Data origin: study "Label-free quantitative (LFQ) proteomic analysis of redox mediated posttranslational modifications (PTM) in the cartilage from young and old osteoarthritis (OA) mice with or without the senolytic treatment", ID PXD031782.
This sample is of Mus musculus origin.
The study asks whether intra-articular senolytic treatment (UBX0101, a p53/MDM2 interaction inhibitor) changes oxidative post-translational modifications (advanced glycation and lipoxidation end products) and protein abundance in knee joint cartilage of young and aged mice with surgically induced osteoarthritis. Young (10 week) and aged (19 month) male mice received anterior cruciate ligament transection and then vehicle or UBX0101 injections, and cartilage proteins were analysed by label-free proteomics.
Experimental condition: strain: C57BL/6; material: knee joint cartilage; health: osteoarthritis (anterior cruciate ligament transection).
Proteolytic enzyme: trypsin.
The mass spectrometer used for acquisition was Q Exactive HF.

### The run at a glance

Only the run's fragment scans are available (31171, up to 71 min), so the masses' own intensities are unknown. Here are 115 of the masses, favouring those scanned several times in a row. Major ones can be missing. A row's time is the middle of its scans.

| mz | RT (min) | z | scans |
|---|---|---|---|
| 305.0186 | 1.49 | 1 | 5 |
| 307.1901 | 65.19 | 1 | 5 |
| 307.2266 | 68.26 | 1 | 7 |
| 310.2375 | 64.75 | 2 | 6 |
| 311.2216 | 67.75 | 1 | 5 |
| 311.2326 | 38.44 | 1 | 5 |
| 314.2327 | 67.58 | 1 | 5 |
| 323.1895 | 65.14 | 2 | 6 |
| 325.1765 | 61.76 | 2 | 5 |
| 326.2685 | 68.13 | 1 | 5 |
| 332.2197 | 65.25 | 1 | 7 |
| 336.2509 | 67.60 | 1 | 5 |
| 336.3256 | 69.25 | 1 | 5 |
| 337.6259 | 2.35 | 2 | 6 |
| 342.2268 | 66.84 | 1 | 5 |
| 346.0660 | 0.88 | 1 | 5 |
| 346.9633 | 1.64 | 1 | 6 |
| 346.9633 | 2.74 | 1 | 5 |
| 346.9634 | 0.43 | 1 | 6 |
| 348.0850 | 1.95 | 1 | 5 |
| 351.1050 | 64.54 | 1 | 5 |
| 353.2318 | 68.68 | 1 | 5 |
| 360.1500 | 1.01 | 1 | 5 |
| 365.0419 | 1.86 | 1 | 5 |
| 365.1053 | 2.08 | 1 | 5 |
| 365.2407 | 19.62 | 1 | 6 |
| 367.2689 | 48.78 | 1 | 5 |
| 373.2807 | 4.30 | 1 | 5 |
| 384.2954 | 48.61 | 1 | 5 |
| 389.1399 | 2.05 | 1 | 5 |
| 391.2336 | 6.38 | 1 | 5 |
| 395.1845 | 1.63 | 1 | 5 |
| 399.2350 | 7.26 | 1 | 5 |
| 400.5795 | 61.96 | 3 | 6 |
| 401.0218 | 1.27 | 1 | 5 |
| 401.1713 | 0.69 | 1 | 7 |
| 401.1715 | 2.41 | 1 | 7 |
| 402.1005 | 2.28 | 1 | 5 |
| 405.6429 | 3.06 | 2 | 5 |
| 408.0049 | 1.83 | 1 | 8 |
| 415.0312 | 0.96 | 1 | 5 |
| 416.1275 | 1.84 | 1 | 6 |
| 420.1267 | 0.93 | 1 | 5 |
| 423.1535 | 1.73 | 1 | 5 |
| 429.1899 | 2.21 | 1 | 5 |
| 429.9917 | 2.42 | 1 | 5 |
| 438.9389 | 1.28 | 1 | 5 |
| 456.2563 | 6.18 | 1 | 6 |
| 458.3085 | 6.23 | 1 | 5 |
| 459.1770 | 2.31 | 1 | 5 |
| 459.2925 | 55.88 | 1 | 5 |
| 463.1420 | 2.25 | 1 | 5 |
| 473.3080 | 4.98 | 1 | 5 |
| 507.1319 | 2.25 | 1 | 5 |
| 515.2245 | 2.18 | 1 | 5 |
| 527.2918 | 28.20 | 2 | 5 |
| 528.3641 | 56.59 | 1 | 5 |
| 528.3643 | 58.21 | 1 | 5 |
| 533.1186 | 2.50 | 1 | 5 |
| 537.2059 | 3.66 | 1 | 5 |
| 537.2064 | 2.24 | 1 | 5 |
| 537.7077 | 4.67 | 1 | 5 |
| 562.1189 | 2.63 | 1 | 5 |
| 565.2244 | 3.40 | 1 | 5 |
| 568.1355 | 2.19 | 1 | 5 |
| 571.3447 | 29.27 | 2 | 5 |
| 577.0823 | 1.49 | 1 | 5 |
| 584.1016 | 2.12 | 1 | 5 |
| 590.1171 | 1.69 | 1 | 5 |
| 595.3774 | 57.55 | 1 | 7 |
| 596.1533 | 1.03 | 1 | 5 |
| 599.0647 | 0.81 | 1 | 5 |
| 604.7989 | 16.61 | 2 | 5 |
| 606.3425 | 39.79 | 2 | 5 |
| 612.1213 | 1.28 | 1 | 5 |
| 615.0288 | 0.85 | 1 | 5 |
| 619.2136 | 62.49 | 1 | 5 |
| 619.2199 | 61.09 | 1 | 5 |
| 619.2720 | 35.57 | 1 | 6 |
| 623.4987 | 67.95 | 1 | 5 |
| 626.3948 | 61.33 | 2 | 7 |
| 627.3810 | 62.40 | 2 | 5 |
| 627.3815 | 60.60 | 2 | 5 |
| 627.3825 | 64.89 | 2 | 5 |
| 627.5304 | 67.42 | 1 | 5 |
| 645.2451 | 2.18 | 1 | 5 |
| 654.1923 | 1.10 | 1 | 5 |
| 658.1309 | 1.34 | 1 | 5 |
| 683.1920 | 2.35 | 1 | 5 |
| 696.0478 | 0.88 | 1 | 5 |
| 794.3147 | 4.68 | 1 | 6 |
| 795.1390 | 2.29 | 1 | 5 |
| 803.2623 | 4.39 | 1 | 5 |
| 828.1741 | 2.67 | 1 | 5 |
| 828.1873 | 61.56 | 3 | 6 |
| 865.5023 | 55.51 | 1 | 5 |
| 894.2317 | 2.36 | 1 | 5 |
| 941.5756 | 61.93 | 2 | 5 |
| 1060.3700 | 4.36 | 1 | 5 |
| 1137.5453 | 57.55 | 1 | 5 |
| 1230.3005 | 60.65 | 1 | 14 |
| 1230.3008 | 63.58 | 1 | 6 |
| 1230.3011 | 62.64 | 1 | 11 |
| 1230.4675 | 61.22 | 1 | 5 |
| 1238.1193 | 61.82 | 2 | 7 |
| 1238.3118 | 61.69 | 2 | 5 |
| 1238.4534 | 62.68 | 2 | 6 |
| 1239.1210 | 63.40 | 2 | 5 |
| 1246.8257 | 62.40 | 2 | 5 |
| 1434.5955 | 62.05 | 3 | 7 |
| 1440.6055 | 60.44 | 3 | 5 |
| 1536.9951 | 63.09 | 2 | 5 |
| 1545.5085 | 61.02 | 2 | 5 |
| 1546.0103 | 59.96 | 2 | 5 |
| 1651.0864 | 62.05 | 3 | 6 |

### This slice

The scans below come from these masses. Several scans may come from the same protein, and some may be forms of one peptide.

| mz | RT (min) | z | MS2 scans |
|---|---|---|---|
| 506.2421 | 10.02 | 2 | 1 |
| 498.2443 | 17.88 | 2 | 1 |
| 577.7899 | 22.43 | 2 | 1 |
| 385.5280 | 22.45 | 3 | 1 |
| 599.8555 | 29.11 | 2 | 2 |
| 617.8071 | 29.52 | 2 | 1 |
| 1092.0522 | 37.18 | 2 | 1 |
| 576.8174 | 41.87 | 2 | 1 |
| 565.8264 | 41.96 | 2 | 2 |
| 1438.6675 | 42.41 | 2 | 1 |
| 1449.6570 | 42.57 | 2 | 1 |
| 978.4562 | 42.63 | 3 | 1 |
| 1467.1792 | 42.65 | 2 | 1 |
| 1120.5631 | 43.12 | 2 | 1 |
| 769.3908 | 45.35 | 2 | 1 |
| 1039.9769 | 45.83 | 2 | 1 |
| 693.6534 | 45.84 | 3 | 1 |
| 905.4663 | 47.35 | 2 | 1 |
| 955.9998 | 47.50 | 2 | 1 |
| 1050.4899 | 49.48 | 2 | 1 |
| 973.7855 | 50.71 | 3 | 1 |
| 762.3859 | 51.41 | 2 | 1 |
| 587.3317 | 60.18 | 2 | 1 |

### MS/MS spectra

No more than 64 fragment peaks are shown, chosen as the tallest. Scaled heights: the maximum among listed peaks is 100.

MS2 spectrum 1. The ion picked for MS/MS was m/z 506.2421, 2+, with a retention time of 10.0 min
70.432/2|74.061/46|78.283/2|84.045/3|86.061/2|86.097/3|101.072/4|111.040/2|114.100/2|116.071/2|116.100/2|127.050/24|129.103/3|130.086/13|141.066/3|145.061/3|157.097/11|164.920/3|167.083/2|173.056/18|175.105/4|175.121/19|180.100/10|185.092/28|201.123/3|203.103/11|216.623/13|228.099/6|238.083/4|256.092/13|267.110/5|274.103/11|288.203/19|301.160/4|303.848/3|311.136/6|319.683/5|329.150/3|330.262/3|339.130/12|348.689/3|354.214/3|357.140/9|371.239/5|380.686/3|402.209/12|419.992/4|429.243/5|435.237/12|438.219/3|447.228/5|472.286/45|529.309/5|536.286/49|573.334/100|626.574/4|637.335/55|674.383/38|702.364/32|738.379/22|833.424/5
Best match: GDTTTTM(+15.99)LR
Reliability: 0.99
Fragment assignments: 74.061: imm T, 86.097: imm L/I, 145.061: a2, 173.056: b2, 175.121: y1, 256.092: b3-H2O, 274.103: b3, 288.203: y2, 357.140: b4-H2O, 371.239: y3-CH4SO, 435.237: y3, 472.286: y4-CH4SO, 536.286: y4, 573.334: y5-CH4SO, 637.335: y5, 674.383: y6-CH4SO, 738.379: y6

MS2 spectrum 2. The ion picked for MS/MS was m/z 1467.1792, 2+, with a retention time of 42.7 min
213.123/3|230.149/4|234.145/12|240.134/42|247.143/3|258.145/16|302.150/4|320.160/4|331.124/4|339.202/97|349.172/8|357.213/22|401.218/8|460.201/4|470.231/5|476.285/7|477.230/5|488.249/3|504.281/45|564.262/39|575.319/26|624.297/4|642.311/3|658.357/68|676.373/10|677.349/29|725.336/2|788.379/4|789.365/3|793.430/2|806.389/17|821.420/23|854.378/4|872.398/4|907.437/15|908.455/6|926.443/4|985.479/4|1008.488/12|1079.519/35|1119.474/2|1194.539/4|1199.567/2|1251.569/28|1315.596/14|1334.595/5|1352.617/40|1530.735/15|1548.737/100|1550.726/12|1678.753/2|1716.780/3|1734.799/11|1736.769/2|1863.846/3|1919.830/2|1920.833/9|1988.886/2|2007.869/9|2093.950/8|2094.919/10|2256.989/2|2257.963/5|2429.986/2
Best match: (+57.02)-ISVFATYSSGEGEPVTGDATTELSQDSK
Reliability: 0.75
Fragment assignments: 230.149: a2, 234.145: y2, 240.134: b2-H2O, 247.143: internal-VF, 258.145: b2, 302.150: internal-FAT-H2O, 320.160: internal-FAT, 331.124: internal-SQD, 339.202: b3-H2O, 349.172: y3, 357.213: b3, 460.201: y4-NH3, 476.285: a4, 477.230: y4, 504.281: b4, 564.262: y5, 575.319: b5, 658.357: b6-H2O, 676.373: b6, 677.349: y6, 788.379: y7-H2O, 789.365: y7-NH3, 806.389: y7, 821.420: b7-H2O, 907.437: y8, 908.455: b8-H2O, 1008.488: y9, 1079.519: y10, 1194.539: y11, 1199.567: b11, 1251.569: y12, 1334.595: y13-H2O, 1352.617: y13, 1530.735: y15-H2O, 1548.737: y15, 1716.780: y17-H2O, 1734.799: y17, 1863.846: y18, 2094.919: y21

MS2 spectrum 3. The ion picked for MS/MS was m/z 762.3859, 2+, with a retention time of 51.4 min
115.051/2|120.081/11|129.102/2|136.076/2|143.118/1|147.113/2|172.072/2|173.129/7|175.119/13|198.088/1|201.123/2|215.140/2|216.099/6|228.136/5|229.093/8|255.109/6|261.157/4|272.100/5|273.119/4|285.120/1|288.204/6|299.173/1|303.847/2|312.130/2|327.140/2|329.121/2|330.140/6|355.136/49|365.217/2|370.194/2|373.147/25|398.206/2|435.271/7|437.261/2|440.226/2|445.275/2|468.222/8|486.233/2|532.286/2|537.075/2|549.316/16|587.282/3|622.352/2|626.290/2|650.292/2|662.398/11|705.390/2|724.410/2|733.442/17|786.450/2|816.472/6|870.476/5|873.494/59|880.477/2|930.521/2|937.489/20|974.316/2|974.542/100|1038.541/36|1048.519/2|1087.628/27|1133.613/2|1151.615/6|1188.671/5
Best match: (+43.01)-GGNTLTGM(+15.99)ALNFIR
Reliability: 0.80
Fragment assignments: 120.081: imm F, 172.072: internal-GN, 175.119: y1, 198.088: internal-NT-H2O, 215.140: internal-TL, 216.099: internal-NT, 228.136: internal-LN, 255.109: internal-GNT-H2O, 272.100: b3, 273.119: internal-GNT, 288.204: y2, 299.173: internal-ALN, 355.136: b4-H2O, 373.147: b4, 435.271: y3, 468.222: b5-H2O, 486.233: b5, 532.286: y4-NH3, 549.316: y4, 587.282: b6, 626.290: b7-H2O, 662.398: y5, 733.442: y6, 816.472: y7-CH4SO, 873.494: y8-CH4SO, 880.477: y7, 937.489: y8, 974.542: y9-CH4SO, 1038.541: y9, 1087.628: y10-CH4SO, 1133.613: y10-H2O, 1151.615: y10, 1188.671: y11-CH4SO

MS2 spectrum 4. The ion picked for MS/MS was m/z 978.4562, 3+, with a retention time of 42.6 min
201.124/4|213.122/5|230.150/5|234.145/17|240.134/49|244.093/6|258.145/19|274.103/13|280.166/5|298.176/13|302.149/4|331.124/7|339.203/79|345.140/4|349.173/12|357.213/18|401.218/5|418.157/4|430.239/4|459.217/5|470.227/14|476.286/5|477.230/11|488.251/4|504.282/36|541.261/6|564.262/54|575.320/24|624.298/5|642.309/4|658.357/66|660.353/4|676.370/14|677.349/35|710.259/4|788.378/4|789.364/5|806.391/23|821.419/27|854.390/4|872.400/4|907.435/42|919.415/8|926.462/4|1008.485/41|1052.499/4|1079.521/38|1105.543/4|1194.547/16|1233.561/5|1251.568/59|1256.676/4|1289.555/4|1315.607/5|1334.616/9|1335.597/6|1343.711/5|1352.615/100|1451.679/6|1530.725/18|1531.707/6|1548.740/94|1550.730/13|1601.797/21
Best match: (+57.02)-ISVFATYSSGEGEPVTGDATTELSQDSK
Reliability: 0.75
Fragment assignments: 201.124: internal-VT, 230.150: a2, 234.145: y2, 240.134: b2-H2O, 244.093: internal-QD, 258.145: b2, 274.103: internal-SGE, 280.166: internal-PVT-H2O, 298.176: internal-PVT, 331.124: internal-SQD, 339.203: b3-H2O, 345.140: internal-TGDA, 349.173: y3, 357.213: b3, 418.157: internal-SQDS, 459.217: y4-H2O, 470.227: internal-PVTGD, 476.286: a4, 477.230: y4, 504.282: b4, 541.261: internal-PVTGDA, 564.262: y5, 575.320: b5, 658.357: b6-H2O, 676.370: b6, 677.349: y6, 788.378: y7-H2O, 789.364: y7-NH3, 806.391: y7, 821.419: b7-H2O, 907.435: y8, 926.462: b8, 1008.485: y9, 1052.499: b10-H2O, 1079.521: y10, 1194.547: y11, 1233.561: y12-H2O, 1251.568: y12, 1334.616: y13-H2O, 1335.597: y13-NH3, 1352.615: y13, 1451.679: y14, 1530.725: y15-H2O, 1531.707: y15-NH3, 1548.740: y15

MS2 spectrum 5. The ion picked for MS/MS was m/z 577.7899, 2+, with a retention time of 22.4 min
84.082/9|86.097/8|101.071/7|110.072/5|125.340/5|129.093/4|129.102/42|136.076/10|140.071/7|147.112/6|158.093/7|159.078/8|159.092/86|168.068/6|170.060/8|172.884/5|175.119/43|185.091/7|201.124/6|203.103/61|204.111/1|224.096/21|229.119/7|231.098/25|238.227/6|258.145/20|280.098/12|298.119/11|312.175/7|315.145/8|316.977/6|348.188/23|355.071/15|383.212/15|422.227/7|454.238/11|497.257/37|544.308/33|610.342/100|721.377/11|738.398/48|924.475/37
Best match: TEWQLNAHR
Reliability: 0.99
Fragment assignments: 86.097: imm L/I, 101.071: imm Q, 110.072: imm H, 158.093: y1-NH3, 159.092: imm W, 175.119: y1, 203.103: a2, 231.098: b2, 312.175: y2, 315.145: internal-WQ, 383.212: y3, 497.257: y4, 610.342: y5, 721.377: y6-NH3, 738.398: y6, 924.475: y7

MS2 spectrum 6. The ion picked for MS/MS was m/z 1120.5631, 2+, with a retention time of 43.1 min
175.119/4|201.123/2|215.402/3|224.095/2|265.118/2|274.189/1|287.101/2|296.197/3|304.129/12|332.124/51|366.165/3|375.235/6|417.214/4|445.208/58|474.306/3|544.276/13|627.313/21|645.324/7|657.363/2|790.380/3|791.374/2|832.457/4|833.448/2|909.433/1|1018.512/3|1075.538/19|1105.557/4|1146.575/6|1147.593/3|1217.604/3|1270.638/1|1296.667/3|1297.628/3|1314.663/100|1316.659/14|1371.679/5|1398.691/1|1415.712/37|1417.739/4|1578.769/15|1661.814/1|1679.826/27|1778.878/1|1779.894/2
Best match: unidentified

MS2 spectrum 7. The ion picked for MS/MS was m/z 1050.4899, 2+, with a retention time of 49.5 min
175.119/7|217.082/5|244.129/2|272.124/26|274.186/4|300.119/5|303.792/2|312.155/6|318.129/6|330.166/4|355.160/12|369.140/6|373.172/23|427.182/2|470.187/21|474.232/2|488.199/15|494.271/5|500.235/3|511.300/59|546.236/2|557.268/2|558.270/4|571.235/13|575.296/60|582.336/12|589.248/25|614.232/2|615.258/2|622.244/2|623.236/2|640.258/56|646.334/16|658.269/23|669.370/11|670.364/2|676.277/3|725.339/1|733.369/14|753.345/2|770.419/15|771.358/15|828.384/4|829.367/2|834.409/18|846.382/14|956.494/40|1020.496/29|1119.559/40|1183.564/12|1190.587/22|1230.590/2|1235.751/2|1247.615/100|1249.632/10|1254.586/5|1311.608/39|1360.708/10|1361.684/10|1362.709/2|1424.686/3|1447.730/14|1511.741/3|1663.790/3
Best match: (+43.01)-DITDTSIGAYWTSAP(+15.99)GMVR
Reliability: 0.70
Competing matches: (+43.01)-DITDTSIGAYWTSAPGM(+15.99)VR (0.20)
The fragments leave the site open.
Fragment assignments (first sequence): 175.119: y1, 217.082: internal-TD, 244.129: a2, 272.124: b2, 274.186: y2, 300.119: internal-TDT-H2O, 312.155: internal-ITD-H2O, 318.129: internal-TDT, 330.166: internal-ITD, 355.160: b3-H2O, 373.172: b3, 470.187: b4-H2O, 488.199: b4, 558.270: y5-NH3, 571.235: b5-H2O, 575.296: y5, 589.248: b5, 646.334: y6, 658.269: b6-H2O, 676.277: b6, 733.369: y7, 771.358: b7-H2O, 828.384: b8-H2O, 834.409: y8, 846.382: b8, 1020.496: y9, 1183.564: y10, 1254.586: y11, 1311.608: y12, 1424.686: y13, 1511.741: y14

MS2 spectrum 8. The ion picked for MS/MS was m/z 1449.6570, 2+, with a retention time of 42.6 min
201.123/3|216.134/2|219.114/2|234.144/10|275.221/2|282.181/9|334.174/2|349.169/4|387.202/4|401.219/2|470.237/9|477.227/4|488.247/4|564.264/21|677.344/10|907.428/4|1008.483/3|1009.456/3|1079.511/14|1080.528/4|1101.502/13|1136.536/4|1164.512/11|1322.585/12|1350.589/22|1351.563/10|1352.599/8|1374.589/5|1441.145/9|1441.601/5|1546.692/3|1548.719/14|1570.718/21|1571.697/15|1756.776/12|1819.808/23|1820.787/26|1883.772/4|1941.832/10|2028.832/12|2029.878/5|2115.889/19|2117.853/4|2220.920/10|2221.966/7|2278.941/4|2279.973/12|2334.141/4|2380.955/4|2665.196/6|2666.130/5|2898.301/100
Best match: ISVFATYSSGEGEPVTGDATTELSQDSK and a sodium ion in place of a proton (+21.982 Da), position not fixed by the fragments
Reliability: 0.90
Fragment assignments: 201.123: b2, 216.134: y2-H2O, 234.144: y2, 282.181: b3-H2O, 334.174: internal-SVF, 349.169: y3, 477.227: y4, 564.264: y5, 677.344: y6, 907.428: y8, 1008.483: y9, 1079.511: y10, 1322.585: a13, 1350.589: b13, 1352.599: y13, 1441.145: p-NH3 2+, 1546.692: b15, 1548.719: y15, 1756.776: y17, 1819.808: b18, 2029.878: y20, 2221.966: b22, 2279.973: y22, 2665.196: b26, 2898.301: p

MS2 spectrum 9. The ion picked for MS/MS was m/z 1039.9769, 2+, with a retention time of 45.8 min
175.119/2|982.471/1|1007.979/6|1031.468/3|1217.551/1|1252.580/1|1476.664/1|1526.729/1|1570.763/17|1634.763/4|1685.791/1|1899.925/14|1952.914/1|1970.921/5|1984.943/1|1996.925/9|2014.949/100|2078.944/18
Best match: DITDTSIGAYWTSAP(+15.99)GMVR plus a sodium ion in place of a proton (+21.982 Da), site not determined
Reliability: 0.25
Fragment assignments: 175.119: y1, 982.471: y18 2+, 1031.468: p-NH3 2+, 2078.944: p

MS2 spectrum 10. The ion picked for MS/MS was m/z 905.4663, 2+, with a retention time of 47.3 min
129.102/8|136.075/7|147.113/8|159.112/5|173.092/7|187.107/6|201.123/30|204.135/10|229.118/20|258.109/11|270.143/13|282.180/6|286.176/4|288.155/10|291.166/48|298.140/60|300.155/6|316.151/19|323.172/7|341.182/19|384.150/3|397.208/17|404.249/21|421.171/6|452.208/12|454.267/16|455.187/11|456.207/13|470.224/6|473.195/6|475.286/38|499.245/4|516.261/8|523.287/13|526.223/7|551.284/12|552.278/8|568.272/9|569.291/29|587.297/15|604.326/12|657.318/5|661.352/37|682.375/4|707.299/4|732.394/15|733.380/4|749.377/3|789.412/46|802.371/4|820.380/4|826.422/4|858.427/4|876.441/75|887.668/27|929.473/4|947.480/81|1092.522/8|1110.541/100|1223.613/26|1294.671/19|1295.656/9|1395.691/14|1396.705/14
Best match: DLSVTALYASGAGEALSGK
Reliability: 0.99
Fragment assignments: 129.102: y1-H2O, 136.075: imm Y, 147.113: y1, 173.092: internal-TA, 187.107: y2-NH3, 201.123: a2, 204.135: y2, 229.118: b2, 258.109: internal-AGE, 286.176: internal-TAL, 288.155: a3, 291.166: y3, 298.140: b3-H2O, 316.151: b3, 397.208: b4-H2O, 404.249: y4, 475.286: y5, 516.261: b5, 569.291: b6-H2O, 587.297: b6, 604.326: y6, 661.352: y7, 682.375: b7-H2O, 732.394: y8, 789.412: y9, 858.427: y10-H2O, 876.441: y10, 929.473: y11-H2O, 947.480: y11, 1092.522: y12-H2O, 1110.541: y12, 1223.613: y13, 1294.671: y14, 1395.691: y15, 1396.705: y15 isotope

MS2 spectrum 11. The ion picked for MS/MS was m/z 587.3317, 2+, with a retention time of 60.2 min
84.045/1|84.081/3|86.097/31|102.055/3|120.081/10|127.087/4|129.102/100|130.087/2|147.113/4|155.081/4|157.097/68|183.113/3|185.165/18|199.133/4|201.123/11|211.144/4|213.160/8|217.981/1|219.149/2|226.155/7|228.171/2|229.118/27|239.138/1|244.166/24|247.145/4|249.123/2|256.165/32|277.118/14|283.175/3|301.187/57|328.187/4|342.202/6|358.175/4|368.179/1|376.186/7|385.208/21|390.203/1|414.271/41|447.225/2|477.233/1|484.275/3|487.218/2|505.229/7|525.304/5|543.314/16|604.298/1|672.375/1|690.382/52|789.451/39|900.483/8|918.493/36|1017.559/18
Best match: (+43.01)-IVEVFEIGPK
Reliability: 0.85
Fragment assignments: 84.045: imm E-H2O, 84.081: imm K-NH3, 86.097: imm L/I, 102.055: imm E, 120.081: imm F, 127.087: internal-GP-CO, 129.102: a1, 130.087: y1-NH3, 147.113: y1, 155.081: internal-GP, 157.097: b1, 201.123: internal-VE-CO, 219.149: internal-VF-CO, 226.155: y2-H2O, 228.171: a2, 229.118: internal-VE, 244.166: y2, 247.145: internal-VF, 249.123: internal-FE-CO, 256.165: b2, 277.118: internal-FE, 283.175: y3-H2O, 301.187: y3, 328.187: internal-VEV, 358.175: internal-EVF-H2O, 376.186: internal-EVF, 385.208: b3, 390.203: internal-FEI, 414.271: y4, 447.225: internal-FEIG, 484.275: b4, 505.229: internal-EVFE, 525.304: y5-H2O, 543.314: y5, 672.375: y6-H2O, 690.382: y6, 789.451: y7, 900.483: y8-H2O, 918.493: y8, 1017.559: y9

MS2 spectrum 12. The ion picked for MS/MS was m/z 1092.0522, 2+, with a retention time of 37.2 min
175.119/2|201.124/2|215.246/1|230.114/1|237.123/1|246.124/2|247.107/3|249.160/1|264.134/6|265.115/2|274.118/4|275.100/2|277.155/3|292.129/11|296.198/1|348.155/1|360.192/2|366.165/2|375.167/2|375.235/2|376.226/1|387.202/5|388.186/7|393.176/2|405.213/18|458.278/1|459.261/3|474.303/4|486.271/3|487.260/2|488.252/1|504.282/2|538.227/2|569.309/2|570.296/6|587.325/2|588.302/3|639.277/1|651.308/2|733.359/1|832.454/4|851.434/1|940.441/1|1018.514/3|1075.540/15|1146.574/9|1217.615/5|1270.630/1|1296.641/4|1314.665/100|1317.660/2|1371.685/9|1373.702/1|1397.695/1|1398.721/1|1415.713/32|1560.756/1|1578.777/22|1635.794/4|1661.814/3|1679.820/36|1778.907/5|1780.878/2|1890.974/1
Best match: QYLVTYTPAAGGETQEVTVR
Reliability: 0.99
Fragment assignments: 175.119: y1, 201.124: internal-VT, 230.114: internal-TQ, 249.160: internal-YL-CO, 264.134: a2, 274.118: b2-H2O, 275.100: b2-NH3, 277.155: internal-YL, 292.129: b2, 348.155: internal-TYT-H2O, 366.165: internal-TYT, 375.235: y3, 376.226: internal-YLV, 387.202: b3-H2O, 388.186: b3-NH3, 405.213: b3, 474.303: y4, 486.271: b4-H2O, 487.260: b4-NH3, 504.282: b4, 587.325: b5-H2O, 588.302: b5-NH3, 832.454: y7, 851.434: b7-H2O, 1018.514: y9, 1075.540: y10, 1146.574: y11, 1217.615: y12, 1314.665: y13, 1397.695: y14-H2O, 1415.713: y14, 1560.756: y15-H2O, 1578.777: y15, 1661.814: y16-H2O, 1679.820: y16, 1778.907: y17

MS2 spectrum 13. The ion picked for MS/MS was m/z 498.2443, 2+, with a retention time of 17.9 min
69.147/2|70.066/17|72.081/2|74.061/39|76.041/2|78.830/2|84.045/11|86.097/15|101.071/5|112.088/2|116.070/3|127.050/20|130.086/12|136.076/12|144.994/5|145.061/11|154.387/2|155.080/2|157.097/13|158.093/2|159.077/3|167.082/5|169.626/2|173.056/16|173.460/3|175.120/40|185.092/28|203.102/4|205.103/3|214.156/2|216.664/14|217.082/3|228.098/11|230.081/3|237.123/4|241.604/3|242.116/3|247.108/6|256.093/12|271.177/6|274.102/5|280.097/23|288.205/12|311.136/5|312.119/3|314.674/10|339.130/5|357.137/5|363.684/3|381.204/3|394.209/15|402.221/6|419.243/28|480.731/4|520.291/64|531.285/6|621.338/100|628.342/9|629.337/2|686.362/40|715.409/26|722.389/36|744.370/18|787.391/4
Compared with scan 1, this peptide measures about 16.00 Da lighter. Shared peaks include scan 1's b2, b3, y1 and y2. Shifted by that mass: that scan's y3 to 419.243, y4 to 520.291, y5 to 621.338, y6 to 722.389.
Best match: GDTTTTMLR
Reliability: 0.99
Fragment assignments: 74.061: imm T, 86.097: imm L/I, 112.088: imm R-NH3, 145.061: a2, 158.093: y1-NH3, 173.056: b2, 175.120: y1, 185.092: internal-TT-H2O, 203.102: internal-TT, 217.082: internal-DT, 256.093: b3-H2O, 271.177: y2-NH3, 274.102: b3, 288.205: y2, 357.137: b4-H2O, 402.221: y3-NH3, 419.243: y3, 520.291: y4, 621.338: y5, 722.389: y6

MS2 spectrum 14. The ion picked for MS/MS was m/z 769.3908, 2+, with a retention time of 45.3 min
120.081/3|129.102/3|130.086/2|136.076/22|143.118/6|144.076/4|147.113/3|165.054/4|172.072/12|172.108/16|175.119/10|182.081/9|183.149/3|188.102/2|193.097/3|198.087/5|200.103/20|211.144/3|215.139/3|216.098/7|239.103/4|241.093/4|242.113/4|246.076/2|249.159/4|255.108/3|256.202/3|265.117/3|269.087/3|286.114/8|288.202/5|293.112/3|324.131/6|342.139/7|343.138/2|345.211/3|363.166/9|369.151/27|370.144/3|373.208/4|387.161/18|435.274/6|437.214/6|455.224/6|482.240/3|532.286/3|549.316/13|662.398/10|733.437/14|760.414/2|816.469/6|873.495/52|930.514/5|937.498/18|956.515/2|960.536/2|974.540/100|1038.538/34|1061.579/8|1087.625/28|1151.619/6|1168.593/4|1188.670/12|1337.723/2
Best match: (+57.02)-GGNTLTGM(+15.99)ALNFIR
Reliability: 0.70
Fragment assignments: 120.081: imm F, 144.076: a2, 172.072: b2, 175.119: y1, 269.087: b3-NH3, 286.114: b3, 288.202: y2, 369.151: b4-H2O, 373.208: internal-TLTG, 387.161: b4, 435.274: y3, 482.240: b5-H2O, 532.286: y4-NH3, 549.316: y4, 662.398: y5, 733.437: y6, 816.469: y7-CH4SO, 873.495: y8-CH4SO, 937.498: y8, 974.540: y9-CH4SO, 1038.538: y9, 1087.625: y10-CH4SO, 1151.619: y10, 1188.670: y11-CH4SO

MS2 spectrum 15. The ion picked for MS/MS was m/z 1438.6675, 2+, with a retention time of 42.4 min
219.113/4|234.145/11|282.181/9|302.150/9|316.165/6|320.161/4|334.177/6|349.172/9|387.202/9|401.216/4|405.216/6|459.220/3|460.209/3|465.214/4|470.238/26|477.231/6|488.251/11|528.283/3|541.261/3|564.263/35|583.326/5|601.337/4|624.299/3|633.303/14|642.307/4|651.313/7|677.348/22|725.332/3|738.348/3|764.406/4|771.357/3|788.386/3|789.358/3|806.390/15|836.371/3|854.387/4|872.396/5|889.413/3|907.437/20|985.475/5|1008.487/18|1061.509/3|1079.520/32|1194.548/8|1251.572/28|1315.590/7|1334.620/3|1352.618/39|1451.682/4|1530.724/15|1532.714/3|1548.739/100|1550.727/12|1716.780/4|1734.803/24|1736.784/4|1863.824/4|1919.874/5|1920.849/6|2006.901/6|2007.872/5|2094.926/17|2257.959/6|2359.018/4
Against scan 8, the neutral mass is about 21.98 Da lighter. Recurring here: that scan's y4, y5, y6, y8, y9, y10, y13 and y15. Moved by the same mass: that scan's y17 to 1734.803.
Best match: ISVFATYSSGEGEPVTGDATTELSQDSK
Reliability: 0.99
Fragment assignments: 219.113: internal-FA, 234.145: y2, 282.181: b3-H2O, 302.150: internal-FAT-H2O, 316.165: internal-SVF-H2O, 320.161: internal-FAT, 334.177: internal-SVF, 349.172: y3, 405.216: internal-SVFA, 459.220: y4-H2O, 460.209: y4-NH3, 477.231: y4, 541.261: internal-PVTGDA, 564.263: y5, 601.337: b6-H2O, 677.348: y6, 788.386: y7-H2O, 789.358: y7-NH3, 806.390: y7, 907.437: y8, 1008.487: y9, 1061.509: y10-H2O, 1079.520: y10, 1194.548: y11, 1251.572: y12, 1334.620: y13-H2O, 1352.618: y13, 1451.682: y14, 1530.724: y15-H2O, 1548.739: y15, 1716.780: y17-H2O, 1734.803: y17, 1920.849: y19, 2094.926: y21

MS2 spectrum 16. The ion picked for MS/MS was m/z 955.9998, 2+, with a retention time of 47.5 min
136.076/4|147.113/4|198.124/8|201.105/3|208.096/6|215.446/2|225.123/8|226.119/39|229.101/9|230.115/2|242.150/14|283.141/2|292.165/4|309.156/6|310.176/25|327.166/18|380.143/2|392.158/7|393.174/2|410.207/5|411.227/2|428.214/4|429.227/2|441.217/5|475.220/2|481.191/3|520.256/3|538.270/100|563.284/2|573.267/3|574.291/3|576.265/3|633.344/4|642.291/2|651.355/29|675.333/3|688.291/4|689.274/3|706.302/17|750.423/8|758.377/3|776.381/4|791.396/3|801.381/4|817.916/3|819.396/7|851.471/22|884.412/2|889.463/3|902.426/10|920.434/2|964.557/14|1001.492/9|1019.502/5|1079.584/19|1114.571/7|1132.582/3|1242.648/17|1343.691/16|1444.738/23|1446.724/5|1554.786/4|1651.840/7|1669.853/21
Best match: LQPQTTYDITVLPMYK
Reliability: 0.99
Fragment assignments: 136.076: imm Y, 147.113: y1, 198.124: internal-QP-CO, 201.105: internal-PM-CO, 225.123: b2-NH3, 226.119: internal-QP, 229.101: internal-PM, 230.115: internal-QT, 242.150: b2, 292.165: y2-H2O, 309.156: internal-PQT-H2O, 310.176: y2, 327.166: internal-PQT, 380.143: internal-TYD, 428.214: internal-PQTT, 441.217: y3, 481.191: internal-TTYD, 520.256: y4-H2O, 538.270: y4, 651.355: y5, 706.302: internal-PQTTYD, 750.423: y6, 851.471: y7, 964.557: y8, 1079.584: y9, 1242.648: y10, 1343.691: y11, 1444.738: y12, 1554.786: y13-H2O, 1651.840: y14-H2O, 1669.853: y14

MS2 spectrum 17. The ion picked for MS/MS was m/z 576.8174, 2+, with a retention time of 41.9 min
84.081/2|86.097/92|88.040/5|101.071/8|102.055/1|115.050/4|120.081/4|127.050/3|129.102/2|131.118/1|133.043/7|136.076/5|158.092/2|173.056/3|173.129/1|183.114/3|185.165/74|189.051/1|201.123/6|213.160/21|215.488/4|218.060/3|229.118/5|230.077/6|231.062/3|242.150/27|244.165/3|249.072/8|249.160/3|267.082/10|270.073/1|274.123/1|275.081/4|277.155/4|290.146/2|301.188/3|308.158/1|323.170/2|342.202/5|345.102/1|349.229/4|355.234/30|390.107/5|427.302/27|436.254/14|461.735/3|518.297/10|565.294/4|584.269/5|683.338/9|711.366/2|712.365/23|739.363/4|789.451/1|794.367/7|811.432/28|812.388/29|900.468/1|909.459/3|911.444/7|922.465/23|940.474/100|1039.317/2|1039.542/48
Best match: IVEVFEIGPK with a sodium ion in place of a proton (+21.982 Da); the site is not settled
Reliability: 0.90
Fragment assignments: 84.081: imm K-NH3, 86.097: imm L/I, 102.055: imm E, 120.081: imm F, 129.102: y1-H2O, 185.165: a2, 201.123: internal-VE-CO, 213.160: b2, 229.118: internal-VE, 244.165: y2, 301.188: y3, 342.202: b3, 461.735: y8-H2O 2+, 565.294: y5, 711.366: a6, 712.365: y6, 739.363: b6, 811.432: y7, 922.465: y8-H2O, 940.474: y8, 1039.542: y9

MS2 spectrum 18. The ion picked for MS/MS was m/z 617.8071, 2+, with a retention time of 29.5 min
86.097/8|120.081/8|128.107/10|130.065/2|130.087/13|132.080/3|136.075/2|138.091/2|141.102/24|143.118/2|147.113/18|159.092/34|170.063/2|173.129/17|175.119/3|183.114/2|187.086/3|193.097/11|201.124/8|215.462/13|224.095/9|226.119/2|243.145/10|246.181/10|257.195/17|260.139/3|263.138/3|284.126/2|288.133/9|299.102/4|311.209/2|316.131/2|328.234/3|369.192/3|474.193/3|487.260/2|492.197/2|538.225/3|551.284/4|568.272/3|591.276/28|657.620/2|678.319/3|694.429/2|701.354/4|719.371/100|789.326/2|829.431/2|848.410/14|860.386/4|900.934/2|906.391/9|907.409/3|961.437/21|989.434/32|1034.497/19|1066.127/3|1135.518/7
Best match: VTWEPAPGEVK with a sodium ion in place of a proton (+21.982 Da) (unlocalised)
Reliability: 0.90
Fragment assignments: 130.087: y1-NH3, 147.113: y1, 159.092: imm W, 173.129: a2, 183.114: b2-H2O, 201.124: b2, 226.119: internal-APG, 246.181: y2, 260.139: internal-TW-CO, 288.133: internal-TW, 316.131: internal-WE, 369.192: b3-H2O, 474.193: internal-PAPGE(+21.98), 551.284: y5, 568.272: y10 2+, 701.354: y7-H2O, 719.371: y7, 848.410: y8, 961.437: a9, 989.434: b9, 1034.497: y9

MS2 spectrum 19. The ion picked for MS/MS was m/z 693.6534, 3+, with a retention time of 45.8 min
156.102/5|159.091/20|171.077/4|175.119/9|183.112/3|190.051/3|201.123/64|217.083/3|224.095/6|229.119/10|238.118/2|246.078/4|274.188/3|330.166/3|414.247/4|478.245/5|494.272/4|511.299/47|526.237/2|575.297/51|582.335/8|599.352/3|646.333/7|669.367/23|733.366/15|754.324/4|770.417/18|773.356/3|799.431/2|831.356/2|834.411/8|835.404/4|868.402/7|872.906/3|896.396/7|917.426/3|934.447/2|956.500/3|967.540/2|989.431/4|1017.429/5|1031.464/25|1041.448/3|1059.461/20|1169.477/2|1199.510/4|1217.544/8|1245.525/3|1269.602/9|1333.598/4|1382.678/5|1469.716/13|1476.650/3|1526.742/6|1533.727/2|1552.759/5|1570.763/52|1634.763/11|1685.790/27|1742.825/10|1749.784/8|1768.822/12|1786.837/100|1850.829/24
Best match: no confident match

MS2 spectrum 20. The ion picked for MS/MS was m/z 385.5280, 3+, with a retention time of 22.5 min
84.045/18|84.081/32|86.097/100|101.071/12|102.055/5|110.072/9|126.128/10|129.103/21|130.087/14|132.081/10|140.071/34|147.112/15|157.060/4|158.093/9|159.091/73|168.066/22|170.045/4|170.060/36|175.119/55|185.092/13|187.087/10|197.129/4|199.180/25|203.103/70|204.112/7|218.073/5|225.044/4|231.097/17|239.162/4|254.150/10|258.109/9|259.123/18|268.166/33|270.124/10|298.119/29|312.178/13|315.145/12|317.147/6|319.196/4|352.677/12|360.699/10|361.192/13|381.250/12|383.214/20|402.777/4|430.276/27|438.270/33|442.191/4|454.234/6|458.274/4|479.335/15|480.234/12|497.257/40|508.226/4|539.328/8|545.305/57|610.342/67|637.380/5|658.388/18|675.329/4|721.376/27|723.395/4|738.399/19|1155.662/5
Same neutral mass as scan 5, in a different charge state and at about the same time. Shared peaks include scan 5's b2, y1, y2, y3, y4, y5 and y6.
Best match: TEWQLNAHR
Reliability: 0.99
Fragment assignments: 84.045: imm E-H2O, 86.097: imm L/I, 101.071: imm Q, 102.055: imm E, 110.072: imm H, 158.093: y1-NH3, 159.091: imm W, 175.119: y1, 203.103: a2, 231.097: b2, 312.178: y2, 315.145: internal-WQ, 361.192: y6-NH3 2+, 383.214: y3, 454.234: y7-NH3 2+, 480.234: y4-NH3, 497.257: y4, 610.342: y5, 721.376: y6-NH3, 738.399: y6

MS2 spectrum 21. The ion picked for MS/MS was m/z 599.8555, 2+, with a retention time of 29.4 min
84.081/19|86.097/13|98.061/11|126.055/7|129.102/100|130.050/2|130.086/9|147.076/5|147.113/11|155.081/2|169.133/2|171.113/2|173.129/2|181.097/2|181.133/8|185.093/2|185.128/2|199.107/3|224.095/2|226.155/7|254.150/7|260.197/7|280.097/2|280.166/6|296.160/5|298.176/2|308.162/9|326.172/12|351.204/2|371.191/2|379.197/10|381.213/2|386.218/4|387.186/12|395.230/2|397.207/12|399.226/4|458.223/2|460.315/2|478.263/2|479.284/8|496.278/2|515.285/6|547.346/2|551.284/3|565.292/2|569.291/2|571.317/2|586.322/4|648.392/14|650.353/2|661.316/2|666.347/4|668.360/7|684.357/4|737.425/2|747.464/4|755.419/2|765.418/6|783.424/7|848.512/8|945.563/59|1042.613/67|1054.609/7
Best match: (+57.02)-VPPTVTSTVLK
Reliability: 0.90
Fragment assignments: 84.081: imm K-NH3, 86.097: imm L/I, 129.102: a1, 130.086: y1-NH3, 147.113: y1, 171.113: internal-PT-CO, 181.097: internal-PT-H2O, 199.107: internal-PT, 226.155: a2, 254.150: b2, 260.197: y2, 280.166: internal-PTV-H2O, 296.160: internal-PPT, 298.176: internal-PTV, 351.204: b3, 395.230: internal-PPTV, 399.226: internal-PTVT, 460.315: y4, 496.278: internal-PPTVT, 547.346: y5, 648.392: y6, 747.464: y7, 848.512: y8, 945.563: y9, 1042.613: y10

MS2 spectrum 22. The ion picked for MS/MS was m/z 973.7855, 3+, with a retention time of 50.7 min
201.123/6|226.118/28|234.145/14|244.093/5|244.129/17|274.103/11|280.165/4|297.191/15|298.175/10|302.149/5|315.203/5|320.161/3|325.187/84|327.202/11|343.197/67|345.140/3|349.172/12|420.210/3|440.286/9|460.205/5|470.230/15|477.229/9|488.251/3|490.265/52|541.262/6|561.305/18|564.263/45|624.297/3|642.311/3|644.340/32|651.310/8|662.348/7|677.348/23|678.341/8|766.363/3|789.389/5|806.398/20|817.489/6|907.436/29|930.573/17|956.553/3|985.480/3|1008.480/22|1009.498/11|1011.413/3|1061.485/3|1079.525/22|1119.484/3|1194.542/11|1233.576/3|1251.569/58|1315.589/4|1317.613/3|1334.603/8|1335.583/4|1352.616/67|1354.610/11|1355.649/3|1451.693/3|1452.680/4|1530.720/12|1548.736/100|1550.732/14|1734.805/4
Relative to scan 15, this peptide measures about 43.01 Da heavier. Recurring here: scan 15's y9, y10, y11, y12, y13, y14, y15 and y17.
Best match: (+43.01)-ISVFATYSSGEGEPVTGDATTELSQDSK
Reliability: 0.90
Fragment assignments: 201.123: internal-VT, 226.118: b2-H2O, 234.145: y2, 244.093: internal-QD, 244.129: b2, 274.103: internal-SGE, 280.165: internal-PVT-H2O, 298.175: internal-PVT, 302.149: internal-FAT-H2O, 315.203: a3, 320.161: internal-FAT, 325.187: b3-H2O, 343.197: b3, 345.140: internal-TGDA, 349.172: y3, 460.205: y4-NH3, 477.229: y4, 490.265: b4, 541.262: internal-PVTGDA, 561.305: b5, 564.263: y5, 644.340: b6-H2O, 662.348: b6, 677.348: y6, 766.363: y15-NH3 2+, 907.436: y8, 1008.480: y9, 1079.525: y10, 1194.542: y11, 1251.569: y12, 1334.603: y13-H2O, 1335.583: y13-NH3, 1352.616: y13, 1451.693: y14, 1530.720: y15-H2O, 1548.736: y15, 1734.805: y17

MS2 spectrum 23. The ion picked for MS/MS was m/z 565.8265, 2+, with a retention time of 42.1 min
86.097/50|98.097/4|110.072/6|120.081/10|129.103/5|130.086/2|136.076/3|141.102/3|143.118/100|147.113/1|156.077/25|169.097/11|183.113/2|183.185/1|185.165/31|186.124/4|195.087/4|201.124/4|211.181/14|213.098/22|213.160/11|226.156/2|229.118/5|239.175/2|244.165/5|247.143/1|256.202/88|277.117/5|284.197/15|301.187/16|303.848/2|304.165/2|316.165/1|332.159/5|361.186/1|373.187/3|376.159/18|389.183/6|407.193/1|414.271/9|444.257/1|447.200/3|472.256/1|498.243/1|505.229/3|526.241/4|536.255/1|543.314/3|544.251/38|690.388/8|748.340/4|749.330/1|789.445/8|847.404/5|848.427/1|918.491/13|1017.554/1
Relative to scan 17, this peptide measures about 21.98 Da lighter. Recurring here: that scan's b2, y2 and y3. Shifted by that mass: scan 17's y5 to 543.314, y6 to 690.388, y7 to 789.445, y8 to 918.491, y9 to 1017.554.
Best match: IVEVFEIGPK
Reliability: 0.99
Fragment assignments: 86.097: imm L/I, 120.081: imm F, 129.103: y1-H2O, 130.086: y1-NH3, 147.113: y1, 185.165: a2, 213.160: b2, 226.156: y2-H2O, 244.165: y2, 301.187: y3, 414.271: y4, 505.229: internal-EVFE, 543.314: y5, 690.388: y6, 789.445: y7, 918.491: y8, 1017.554: y9

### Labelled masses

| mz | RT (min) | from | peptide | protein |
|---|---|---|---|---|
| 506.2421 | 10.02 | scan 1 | GDTTTTM(+15.99)LR | Col12a1 |
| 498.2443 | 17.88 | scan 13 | GDTTTTMLR | Col12a1 |
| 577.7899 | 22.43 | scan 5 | TEWQLNAHR | Col12a1 |
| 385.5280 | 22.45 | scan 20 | TEWQLNAHR | Col12a1 |
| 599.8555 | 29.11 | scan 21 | (+57.02)-VPPTVTSTVLK | Col12a1 |
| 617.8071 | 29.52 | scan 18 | VTWEPAPGEVK with a sodium ion in place of a proton (+21.982 Da); the site is not settled | Col12a1 |
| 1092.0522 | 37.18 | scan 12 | QYLVTYTPAAGGETQEVTVR | Col12a1 |
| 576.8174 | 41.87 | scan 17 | IVEVFEIGPK and a sodium ion in place of a proton (+21.982 Da), position not fixed by the fragments | Col12a1 |
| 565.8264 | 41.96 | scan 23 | IVEVFEIGPK | Col12a1 |
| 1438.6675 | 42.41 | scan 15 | ISVFATYSSGEGEPVTGDATTELSQDSK | Col12a1 |
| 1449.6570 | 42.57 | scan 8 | ISVFATYSSGEGEPVTGDATTELSQDSK with a sodium ion in place of a proton (+21.982 Da); the site is not settled | Col12a1 |
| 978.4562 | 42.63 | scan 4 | (+57.02)-ISVFATYSSGEGEPVTGDATTELSQDSK (uncertain) | Col12a1, if the peptide is right |
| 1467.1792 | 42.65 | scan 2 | (+57.02)-ISVFATYSSGEGEPVTGDATTELSQDSK (uncertain) | Col12a1, if the peptide is right |
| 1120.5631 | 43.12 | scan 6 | not assigned | - |
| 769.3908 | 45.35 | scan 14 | (+57.02)-GGNTLTGM(+15.99)ALNFIR (uncertain) | Col12a1, if the peptide is right |
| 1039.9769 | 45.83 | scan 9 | DITDTSIGAYWTSAP(+15.99)GMVR plus a sodium ion in place of a proton (+21.982 Da), site not determined (only a guess) | Col12a1, if the peptide is right |
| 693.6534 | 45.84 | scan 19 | not assigned | - |
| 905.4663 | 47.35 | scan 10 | DLSVTALYASGAGEALSGK | Col12a1 |
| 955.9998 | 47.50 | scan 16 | LQPQTTYDITVLPMYK | Col12a1 |
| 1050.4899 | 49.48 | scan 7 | (+43.01)-DITDTSIGAYWTSAP(+15.99)GMVR (site uncertain) | Col12a1 |
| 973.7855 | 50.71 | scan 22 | (+43.01)-ISVFATYSSGEGEPVTGDATTELSQDSK | Col12a1 |
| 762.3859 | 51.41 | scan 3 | (+43.01)-GGNTLTGM(+15.99)ALNFIR (uncertain) | Col12a1, if the peptide is right |
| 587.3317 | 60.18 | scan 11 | (+43.01)-IVEVFEIGPK | Col12a1 |

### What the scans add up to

- Scans 1, 5, 7, 8, 10, 11, 12, 13, 15, 16, 17, 18, 20, 21, 22 and 23: 10 peptides of Collagen alpha-1(XII) chain (Col12a1, Q60847). These scans cover residues 843-871, 880-898, 915-933, 973-1000, 1043-1053, 1055-1070, 1105-1115, 1225-1234 and 1249-1257 of its 3120 residues. Scans 2, 3, 4, 9 and 14 may belong here too.